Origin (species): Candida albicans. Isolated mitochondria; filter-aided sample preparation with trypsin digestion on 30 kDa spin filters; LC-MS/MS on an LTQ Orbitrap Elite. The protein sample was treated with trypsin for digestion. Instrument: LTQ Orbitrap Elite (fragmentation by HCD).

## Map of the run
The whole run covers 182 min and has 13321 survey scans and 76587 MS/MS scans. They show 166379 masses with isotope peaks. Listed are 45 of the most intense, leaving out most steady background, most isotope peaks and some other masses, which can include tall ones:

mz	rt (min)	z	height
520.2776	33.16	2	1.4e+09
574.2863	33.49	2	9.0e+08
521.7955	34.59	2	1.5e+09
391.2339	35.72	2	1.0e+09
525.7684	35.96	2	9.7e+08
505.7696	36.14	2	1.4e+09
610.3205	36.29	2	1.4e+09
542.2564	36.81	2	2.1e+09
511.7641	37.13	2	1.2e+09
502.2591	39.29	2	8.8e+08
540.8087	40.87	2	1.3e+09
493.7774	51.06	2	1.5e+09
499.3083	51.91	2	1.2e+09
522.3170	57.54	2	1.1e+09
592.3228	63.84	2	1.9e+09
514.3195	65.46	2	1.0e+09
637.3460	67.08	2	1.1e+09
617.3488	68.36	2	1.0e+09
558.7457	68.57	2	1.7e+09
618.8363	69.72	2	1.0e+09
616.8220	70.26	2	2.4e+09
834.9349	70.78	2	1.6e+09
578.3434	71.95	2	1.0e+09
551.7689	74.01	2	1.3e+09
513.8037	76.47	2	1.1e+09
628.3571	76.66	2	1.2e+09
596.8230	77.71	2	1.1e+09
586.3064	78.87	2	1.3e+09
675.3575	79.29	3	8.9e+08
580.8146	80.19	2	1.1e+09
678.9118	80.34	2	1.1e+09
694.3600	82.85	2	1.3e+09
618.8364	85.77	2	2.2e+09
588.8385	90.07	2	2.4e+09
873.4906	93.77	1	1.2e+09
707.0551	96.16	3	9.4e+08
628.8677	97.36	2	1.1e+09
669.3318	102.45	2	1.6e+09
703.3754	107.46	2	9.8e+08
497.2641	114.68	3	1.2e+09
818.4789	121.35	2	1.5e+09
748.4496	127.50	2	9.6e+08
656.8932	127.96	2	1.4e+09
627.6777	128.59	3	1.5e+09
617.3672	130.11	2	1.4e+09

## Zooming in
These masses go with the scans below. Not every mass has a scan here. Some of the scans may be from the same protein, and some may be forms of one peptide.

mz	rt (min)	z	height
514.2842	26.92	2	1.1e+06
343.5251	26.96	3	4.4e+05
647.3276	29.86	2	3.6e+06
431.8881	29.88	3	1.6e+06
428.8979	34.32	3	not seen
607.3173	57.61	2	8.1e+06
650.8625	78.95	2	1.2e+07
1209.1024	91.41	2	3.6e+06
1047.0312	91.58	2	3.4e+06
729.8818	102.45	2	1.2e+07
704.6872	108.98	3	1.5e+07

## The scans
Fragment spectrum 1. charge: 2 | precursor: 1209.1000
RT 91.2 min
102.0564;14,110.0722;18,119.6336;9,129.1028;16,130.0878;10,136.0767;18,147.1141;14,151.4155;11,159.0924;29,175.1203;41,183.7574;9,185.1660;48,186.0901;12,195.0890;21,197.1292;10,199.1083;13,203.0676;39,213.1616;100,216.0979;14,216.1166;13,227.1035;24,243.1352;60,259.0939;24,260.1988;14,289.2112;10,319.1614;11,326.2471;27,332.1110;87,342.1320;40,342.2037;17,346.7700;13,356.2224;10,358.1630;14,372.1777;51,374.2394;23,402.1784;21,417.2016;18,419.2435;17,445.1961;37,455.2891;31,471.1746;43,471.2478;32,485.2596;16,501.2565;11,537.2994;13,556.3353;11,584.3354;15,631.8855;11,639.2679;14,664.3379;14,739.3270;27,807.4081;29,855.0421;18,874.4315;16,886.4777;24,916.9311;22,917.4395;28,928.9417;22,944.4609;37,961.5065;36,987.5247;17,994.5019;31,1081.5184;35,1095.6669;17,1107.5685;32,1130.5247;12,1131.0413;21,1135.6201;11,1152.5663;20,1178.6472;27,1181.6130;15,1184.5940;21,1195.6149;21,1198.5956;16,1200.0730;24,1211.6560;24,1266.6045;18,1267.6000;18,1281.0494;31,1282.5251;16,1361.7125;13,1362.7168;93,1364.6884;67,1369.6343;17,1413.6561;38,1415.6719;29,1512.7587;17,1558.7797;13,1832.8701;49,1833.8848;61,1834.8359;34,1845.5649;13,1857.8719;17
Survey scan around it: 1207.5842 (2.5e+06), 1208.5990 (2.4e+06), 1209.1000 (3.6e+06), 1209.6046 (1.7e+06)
Fragment matches: 102.0564 immonium E, 129.1028 y1-18, 130.0878 y1-17, 136.0767 immonium Y, 147.1141 y1, 185.1660 a2, 213.1616 b2, 260.1988 y2, 326.2471 b3, 342.1320 int(PED), 356.2224 int(ILE), 372.1777 int(LEE), 374.2394 y3, 455.2891 b4, 471.1746 int(EPED), 537.2994 y4, 556.3353 a5, 584.3354 b5, 639.2679 int(PEDEPA), 916.9311 y16^2, 917.4395 y16^2 13C, 994.5019 y8, 1107.5685 y9, 1200.0730 parent-17^2, 1362.7168 y12, 1832.8701 y16, 1833.8848 y16 13C
Matches:
* VILEEPEDEPASINSQQYNLK picked at isotope +1: 99%
From: Pbp2p (PBP2, Q5A8H8)

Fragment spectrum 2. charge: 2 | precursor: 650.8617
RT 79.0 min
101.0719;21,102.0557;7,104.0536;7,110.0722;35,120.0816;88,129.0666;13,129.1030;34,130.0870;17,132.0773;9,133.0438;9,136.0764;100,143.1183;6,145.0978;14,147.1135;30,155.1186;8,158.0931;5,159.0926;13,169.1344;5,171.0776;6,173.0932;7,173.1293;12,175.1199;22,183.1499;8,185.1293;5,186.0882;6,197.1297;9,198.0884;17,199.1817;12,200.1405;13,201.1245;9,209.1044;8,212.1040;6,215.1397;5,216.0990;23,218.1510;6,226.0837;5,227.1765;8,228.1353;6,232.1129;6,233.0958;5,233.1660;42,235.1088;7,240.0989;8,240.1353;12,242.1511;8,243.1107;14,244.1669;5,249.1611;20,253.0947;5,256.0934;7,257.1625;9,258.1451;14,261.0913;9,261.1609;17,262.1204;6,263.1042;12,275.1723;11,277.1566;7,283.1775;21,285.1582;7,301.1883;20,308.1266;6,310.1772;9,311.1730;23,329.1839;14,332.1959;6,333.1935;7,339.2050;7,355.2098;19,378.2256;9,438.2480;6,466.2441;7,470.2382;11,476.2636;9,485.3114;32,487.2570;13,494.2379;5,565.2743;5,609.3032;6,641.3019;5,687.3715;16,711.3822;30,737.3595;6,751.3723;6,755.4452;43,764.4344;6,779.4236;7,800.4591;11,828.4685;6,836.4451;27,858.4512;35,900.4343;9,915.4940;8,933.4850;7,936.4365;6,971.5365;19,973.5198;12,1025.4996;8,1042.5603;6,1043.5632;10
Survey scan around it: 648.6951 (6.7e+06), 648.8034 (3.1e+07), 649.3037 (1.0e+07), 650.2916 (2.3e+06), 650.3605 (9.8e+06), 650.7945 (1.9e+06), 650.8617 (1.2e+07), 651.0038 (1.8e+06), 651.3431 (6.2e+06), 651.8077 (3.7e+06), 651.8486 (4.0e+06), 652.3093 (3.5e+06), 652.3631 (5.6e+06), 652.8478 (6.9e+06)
Fragment matches: 101.0719 a2, 110.0722 immonium H, 120.0816 immonium F, 129.0666 b2, 129.1030 y1-18, 130.0870 y1-17, 147.1135 y1, 198.0884 b3-18, 200.1405 y2-18, 201.1245 y2-17, 216.0990 b3, 218.1510 y2, 240.1353 int(GSI-18), 242.1511 int(GAI), 258.1451 int(GSI), 301.1883 a4, 311.1730 b4-18, 329.1839 b4, 355.2098 y3, 470.2382 y4, 711.3822 y7, 858.4512 y8, 971.5365 y9
Matches:
* AGSILFGAIDHAK picked at isotope +1: 99%
From: Secreted aspartic protease 9 (SAP9, Q59SU1)

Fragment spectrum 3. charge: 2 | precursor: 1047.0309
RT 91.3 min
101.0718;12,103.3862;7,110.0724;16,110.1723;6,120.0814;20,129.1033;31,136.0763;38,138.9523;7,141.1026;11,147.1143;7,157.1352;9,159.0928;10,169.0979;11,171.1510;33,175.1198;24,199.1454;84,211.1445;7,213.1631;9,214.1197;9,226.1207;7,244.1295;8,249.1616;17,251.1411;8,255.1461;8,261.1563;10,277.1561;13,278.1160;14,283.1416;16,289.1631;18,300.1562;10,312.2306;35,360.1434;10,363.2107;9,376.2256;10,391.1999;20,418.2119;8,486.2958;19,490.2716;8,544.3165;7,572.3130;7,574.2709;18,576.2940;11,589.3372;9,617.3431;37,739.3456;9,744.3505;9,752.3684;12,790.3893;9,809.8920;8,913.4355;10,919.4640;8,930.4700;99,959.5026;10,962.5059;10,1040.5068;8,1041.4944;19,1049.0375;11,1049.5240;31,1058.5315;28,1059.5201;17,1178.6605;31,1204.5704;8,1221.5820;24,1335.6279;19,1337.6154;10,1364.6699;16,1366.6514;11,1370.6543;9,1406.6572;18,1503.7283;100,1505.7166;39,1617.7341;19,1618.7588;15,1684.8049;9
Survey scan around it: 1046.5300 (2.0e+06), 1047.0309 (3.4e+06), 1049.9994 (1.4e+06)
Fragment matches: 101.0718 immonium Q, 136.0763 immonium Y, 141.1026 int(PA-28), 169.0979 int(PA), 171.1510 a2, 175.1198 y1, 199.1454 b2, 213.1631 int(VL), 226.1207 int(QP), 249.1616 int(LY-28), 277.1561 int(LY), 278.1160 int(YN), 283.1416 int(NPA), 289.1631 y3, 312.2306 b3, 376.2256 int(VLY), 391.1999 int(LYN), 490.2716 int(VLYN), 572.3130 b5-17, 589.3372 b5, 617.3431 y6, 752.3684 y14^2, 913.4355 y9-17, 930.4700 y9, 1040.5068 y10-18, 1041.4944 y10-17, 1058.5315 y10, 1204.5704 y11-17, 1221.5820 y11, 1335.6279 y12, 1406.6572 y13, 1503.7283 y14
Matches:
* VVLYNPANYQPTDQSLGGR picked at isotope +1: 95%
From: Pbp2p (PBP2, Q5A8H8)

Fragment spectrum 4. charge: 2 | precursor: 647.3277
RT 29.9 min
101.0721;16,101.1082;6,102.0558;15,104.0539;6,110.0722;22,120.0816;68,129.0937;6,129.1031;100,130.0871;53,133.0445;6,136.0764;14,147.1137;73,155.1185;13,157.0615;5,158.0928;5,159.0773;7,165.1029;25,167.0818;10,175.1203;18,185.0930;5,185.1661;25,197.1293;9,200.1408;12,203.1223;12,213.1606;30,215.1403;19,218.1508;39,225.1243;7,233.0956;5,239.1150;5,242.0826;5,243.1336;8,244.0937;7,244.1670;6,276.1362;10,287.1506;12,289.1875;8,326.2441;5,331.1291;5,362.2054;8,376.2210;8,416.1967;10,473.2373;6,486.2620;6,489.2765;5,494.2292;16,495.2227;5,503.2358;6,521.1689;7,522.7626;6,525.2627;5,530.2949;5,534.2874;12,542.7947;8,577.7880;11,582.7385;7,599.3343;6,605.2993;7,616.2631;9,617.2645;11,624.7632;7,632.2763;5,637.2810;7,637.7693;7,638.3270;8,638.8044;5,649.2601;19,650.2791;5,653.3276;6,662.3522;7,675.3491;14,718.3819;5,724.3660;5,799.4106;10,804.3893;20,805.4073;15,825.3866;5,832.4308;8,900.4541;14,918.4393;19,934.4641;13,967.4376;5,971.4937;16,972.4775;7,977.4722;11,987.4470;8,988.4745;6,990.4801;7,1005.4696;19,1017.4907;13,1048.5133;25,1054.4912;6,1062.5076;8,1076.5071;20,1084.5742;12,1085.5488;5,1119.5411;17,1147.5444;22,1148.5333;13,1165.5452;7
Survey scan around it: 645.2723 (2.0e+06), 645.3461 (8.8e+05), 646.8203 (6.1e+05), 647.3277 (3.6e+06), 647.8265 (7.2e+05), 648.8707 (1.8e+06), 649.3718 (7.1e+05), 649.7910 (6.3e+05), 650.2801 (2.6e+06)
Fragment matches: 101.1082 immonium K, 102.0558 immonium E, 120.0816 immonium F, 129.1031 y1-18, 130.0871 y1-17, 147.1137 y1, 200.1408 y2-18, 218.1508 y2, 287.1506 b2-17, 289.1875 y3, 331.1291 int(ENS), 376.2210 y4, 416.1967 b3-17, 473.2373 y5-17, 494.2292 b8-18^2, 503.2358 b8^2, 638.3270 parent-18^2, 675.3491 b5, 804.3893 b6, 918.4393 b7, 972.4775 y9-18, 977.4722 a8, 990.4801 y9, 1005.4696 b8, 1048.5133 a9, 1076.5071 b9, 1147.5444 b10
Matches:
* FREIEENSAAK: 99%
From: Pbp2p (PBP2, Q5A8H8)

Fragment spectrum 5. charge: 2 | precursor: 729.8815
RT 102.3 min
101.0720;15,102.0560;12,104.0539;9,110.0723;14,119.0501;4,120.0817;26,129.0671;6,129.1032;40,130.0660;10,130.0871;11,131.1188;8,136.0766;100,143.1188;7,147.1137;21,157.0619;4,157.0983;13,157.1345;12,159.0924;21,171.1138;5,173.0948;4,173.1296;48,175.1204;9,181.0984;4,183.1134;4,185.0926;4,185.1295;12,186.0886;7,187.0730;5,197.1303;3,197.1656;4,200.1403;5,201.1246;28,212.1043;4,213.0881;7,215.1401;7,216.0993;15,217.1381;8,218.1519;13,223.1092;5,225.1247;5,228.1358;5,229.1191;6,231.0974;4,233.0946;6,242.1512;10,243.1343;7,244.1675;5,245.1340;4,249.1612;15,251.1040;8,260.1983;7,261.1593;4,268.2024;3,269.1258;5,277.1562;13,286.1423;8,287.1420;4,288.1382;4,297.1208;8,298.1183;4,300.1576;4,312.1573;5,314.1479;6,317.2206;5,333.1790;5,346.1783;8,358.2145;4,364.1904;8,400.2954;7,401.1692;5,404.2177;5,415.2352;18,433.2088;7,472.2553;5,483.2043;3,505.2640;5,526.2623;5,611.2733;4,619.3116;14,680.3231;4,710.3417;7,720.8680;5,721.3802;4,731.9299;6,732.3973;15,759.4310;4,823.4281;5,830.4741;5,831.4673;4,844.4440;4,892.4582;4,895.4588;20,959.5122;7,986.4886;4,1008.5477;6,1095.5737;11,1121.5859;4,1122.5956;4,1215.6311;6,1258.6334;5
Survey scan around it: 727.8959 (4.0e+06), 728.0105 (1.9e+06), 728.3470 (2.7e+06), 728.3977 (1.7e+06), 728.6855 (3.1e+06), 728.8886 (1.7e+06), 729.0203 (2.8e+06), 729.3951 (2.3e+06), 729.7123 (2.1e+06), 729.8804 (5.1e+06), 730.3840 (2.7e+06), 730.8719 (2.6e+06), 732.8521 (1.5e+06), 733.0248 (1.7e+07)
Fragment matches: 129.1032 y1-18, 130.0871 y1-17, 136.0766 immonium Y, 147.1137 y1, 173.1296 a2, 183.1134 b2-18, 200.1403 y2-18, 201.1246 b2, 218.1519 y2, 333.1790 y3, 346.1783 b3-18, 364.1904 b3, 404.2177 y4, 433.2088 b4-18, 505.2640 y5, 619.3116 y6, 720.8680 parent-18^2, 721.3802 parent-17^2, 732.3973 y7, 895.4588 y8, 1008.5477 y9, 1095.5737 y10, 1258.6334 y11
Matches:
* SLYSLYLNTADAK: 99%
From: Secreted aspartic protease 9 (SAP9, Q59SU1)

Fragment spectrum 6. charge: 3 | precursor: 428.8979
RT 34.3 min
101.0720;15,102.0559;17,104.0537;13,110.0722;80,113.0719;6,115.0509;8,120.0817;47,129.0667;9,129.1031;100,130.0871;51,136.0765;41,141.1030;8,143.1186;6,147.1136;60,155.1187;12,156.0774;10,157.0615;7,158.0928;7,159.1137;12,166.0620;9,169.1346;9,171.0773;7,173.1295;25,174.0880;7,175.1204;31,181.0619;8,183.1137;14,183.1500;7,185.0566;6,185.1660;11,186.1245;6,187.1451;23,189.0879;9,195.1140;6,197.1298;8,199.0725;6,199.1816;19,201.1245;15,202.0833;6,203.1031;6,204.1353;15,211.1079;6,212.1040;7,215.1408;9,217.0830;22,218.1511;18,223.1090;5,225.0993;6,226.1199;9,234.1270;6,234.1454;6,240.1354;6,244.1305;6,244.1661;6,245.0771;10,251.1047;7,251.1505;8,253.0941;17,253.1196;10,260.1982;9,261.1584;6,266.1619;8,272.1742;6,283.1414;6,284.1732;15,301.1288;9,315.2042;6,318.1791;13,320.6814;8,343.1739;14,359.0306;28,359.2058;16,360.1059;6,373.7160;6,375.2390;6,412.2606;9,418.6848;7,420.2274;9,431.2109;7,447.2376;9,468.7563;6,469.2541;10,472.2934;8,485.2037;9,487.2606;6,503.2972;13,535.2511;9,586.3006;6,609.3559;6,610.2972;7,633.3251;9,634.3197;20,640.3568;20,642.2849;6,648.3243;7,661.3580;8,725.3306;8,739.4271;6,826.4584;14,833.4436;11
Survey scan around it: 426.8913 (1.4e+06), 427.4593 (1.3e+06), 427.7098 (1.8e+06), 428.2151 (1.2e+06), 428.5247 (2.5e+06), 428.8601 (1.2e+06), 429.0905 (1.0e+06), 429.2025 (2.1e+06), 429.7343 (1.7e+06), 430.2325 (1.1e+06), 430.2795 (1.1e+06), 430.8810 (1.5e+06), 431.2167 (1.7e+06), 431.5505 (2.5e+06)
Fragment matches: 101.0720 immonium Q, 102.0559 immonium E, 110.0722 immonium H, 158.0928 y1-17, 173.1295 a2, 175.1204 y1, 183.1137 b2-18, 201.1245 b2, 320.6814 y5^2, 375.2390 y3, 468.7563 y8-18^2, 469.2541 y8-17^2, 503.2972 y4, 640.3568 y5, 739.4271 y6, 826.4584 y7
Matches:
* LSEQSVHQSLR picked at isotope +1: 98%
From: PH domain-containing protein (NUM11, A0A1D8PMG9)

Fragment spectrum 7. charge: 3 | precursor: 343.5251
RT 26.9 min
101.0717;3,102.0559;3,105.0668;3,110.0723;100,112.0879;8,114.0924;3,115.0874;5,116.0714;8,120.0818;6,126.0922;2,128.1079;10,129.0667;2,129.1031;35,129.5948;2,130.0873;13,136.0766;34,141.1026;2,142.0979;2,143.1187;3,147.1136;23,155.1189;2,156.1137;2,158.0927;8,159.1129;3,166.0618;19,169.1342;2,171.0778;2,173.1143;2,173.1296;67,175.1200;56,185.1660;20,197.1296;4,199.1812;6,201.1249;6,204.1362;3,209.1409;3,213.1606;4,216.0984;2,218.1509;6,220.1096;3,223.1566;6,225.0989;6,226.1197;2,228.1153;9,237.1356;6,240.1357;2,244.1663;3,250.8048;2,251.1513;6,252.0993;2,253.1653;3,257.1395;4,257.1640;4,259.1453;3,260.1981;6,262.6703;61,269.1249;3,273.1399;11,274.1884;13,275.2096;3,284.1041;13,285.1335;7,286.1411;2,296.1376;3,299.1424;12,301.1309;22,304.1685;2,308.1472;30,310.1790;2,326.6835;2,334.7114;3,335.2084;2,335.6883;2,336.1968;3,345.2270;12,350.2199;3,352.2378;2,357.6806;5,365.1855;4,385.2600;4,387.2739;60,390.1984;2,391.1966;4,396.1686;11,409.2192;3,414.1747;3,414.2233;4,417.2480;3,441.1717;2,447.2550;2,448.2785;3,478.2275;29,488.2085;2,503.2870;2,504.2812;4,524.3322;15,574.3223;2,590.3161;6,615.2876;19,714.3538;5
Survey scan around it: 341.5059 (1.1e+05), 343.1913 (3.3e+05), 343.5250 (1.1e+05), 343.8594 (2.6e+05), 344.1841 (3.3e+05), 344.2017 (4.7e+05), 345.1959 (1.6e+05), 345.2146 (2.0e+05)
Fragment matches: 110.0723 immonium H, 112.0879 immonium R-17, 158.0927 y1-17, 173.1296 a2, 175.1200 y1, 201.1249 b2, 299.1424 y5-18^2, 308.1472 y5^2, 310.1790 b6-18^2, 350.2199 int(IVH), 357.6806 y6^2, 391.1966 y3, 414.2233 y7^2, 441.1717 int(HSTD), 478.2275 y4, 615.2876 y5, 714.3538 y6
Matches:
* SIIVHSTDR picked at isotope +1: 99%
From: PH domain-containing protein (NUM11, A0A1D8PMG9)

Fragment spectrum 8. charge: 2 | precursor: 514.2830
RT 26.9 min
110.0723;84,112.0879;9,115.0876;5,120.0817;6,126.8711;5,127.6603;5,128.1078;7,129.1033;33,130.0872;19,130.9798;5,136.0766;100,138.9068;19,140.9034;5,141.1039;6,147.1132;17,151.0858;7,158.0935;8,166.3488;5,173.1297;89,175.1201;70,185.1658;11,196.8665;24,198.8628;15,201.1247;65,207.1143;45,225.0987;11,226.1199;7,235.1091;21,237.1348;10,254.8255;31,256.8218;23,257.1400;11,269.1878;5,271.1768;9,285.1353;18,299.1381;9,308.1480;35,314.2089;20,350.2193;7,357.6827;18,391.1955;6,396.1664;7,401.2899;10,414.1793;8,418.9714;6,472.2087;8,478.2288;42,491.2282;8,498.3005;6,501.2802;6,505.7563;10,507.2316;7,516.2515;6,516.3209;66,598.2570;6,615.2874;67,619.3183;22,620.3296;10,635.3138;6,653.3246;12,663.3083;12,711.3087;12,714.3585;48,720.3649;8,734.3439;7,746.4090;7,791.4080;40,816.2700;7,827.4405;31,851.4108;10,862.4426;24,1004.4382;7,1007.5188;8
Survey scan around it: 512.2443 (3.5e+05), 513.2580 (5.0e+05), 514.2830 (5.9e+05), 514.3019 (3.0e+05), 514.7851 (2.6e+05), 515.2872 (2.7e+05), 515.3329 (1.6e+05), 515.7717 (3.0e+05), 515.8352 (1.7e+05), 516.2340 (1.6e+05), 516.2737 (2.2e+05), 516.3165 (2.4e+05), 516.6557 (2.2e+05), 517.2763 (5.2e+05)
Fragment matches: 110.0723 immonium H, 112.0879 immonium R-17, 158.0935 y1-17, 173.1297 a2, 175.1201 y1, 201.1247 b2, 225.0987 int(HS), 237.1348 int(VH), 308.1480 y5^2, 314.2089 b3, 350.2193 int(IVH), 357.6827 y6^2, 391.1955 y3, 478.2288 y4, 598.2570 y5-17, 615.2874 y5, 714.3585 y6, 827.4405 y7
Matches:
* SIIVHSTDR: 99%
From: PH domain-containing protein (NUM11, A0A1D8PMG9)

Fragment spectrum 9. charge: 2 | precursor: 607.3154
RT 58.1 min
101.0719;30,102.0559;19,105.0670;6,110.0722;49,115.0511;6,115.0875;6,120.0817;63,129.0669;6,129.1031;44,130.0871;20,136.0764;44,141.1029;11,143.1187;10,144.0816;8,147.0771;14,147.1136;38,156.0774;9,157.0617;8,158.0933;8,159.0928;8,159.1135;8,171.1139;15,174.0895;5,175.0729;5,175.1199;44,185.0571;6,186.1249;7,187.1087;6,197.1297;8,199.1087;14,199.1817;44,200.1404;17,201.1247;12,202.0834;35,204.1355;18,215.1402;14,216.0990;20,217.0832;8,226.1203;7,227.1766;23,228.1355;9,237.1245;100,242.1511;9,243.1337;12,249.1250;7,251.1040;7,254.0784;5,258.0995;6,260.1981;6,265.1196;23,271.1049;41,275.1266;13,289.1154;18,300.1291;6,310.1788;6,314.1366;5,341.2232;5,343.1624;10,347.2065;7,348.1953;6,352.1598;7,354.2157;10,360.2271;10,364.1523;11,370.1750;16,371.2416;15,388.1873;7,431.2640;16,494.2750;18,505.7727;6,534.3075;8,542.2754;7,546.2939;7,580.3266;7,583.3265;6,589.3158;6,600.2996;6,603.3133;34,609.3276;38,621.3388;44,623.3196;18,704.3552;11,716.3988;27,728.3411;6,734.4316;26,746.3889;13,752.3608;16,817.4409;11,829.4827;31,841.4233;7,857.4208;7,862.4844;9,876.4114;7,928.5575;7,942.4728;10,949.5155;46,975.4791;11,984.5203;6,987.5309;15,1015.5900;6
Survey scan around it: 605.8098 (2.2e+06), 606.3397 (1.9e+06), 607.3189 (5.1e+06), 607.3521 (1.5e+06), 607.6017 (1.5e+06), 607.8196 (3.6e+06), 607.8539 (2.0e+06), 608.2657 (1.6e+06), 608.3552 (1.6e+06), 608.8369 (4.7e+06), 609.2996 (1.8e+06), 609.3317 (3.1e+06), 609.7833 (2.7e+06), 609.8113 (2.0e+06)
Fragment matches: 101.0719 immonium Q, 136.0764 immonium Y, 158.0933 y1-17, 175.1199 y1, 237.1245 a2, 265.1196 b2, 354.2157 y3-17, 371.2416 y3, 534.3075 y4, 621.3388 y5, 862.4844 y7, 949.5155 y8
Matches:
* TYSQISYPVR: 99%
From: Secreted aspartic protease 9 (SAP9, Q59SU1)

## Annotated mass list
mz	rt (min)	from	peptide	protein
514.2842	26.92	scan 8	SIIVHSTDR	NUM11
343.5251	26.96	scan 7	SIIVHSTDR picked at isotope +1	NUM11
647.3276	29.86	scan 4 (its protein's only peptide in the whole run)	FREIEENSAAK	PBP2 (rests on one peptide)
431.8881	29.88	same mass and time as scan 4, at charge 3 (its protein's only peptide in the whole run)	FREIEENSAAK	PBP2 (rests on one peptide)
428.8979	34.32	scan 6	LSEQSVHQSLR picked at isotope +1	NUM11
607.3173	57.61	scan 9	TYSQISYPVR	SAP9
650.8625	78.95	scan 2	AGSILFGAIDHAK picked at isotope +1	SAP9
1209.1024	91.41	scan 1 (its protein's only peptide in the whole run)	VILEEPEDEPASINSQQYNLK picked at isotope +1	PBP2 (rests on one peptide)
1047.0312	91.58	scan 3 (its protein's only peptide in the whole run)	VVLYNPANYQPTDQSLGGR picked at isotope +1	PBP2 (rests on one peptide)
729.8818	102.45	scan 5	SLYSLYLNTADAK	SAP9
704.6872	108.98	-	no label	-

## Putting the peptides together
- Scans 1, 3 and 4: 3 peptides of Pbp2p (PBP2, Q5A8H8). These scans cover residues 226-246, 265-275 and 323-341 of its 529 residues.
- Scans 2, 5 and 9: 3 peptides of Secreted aspartic protease 9 (SAP9, Q59SU1). These scans cover residues 294-319 and 332-341 of its 544 residues.
- Scans 6, 7 and 8: 2 peptides of PH domain-containing protein (NUM11, A0A1D8PMG9). These scans cover residues 3599-3609 and 3713-3721 of its 3826 residues.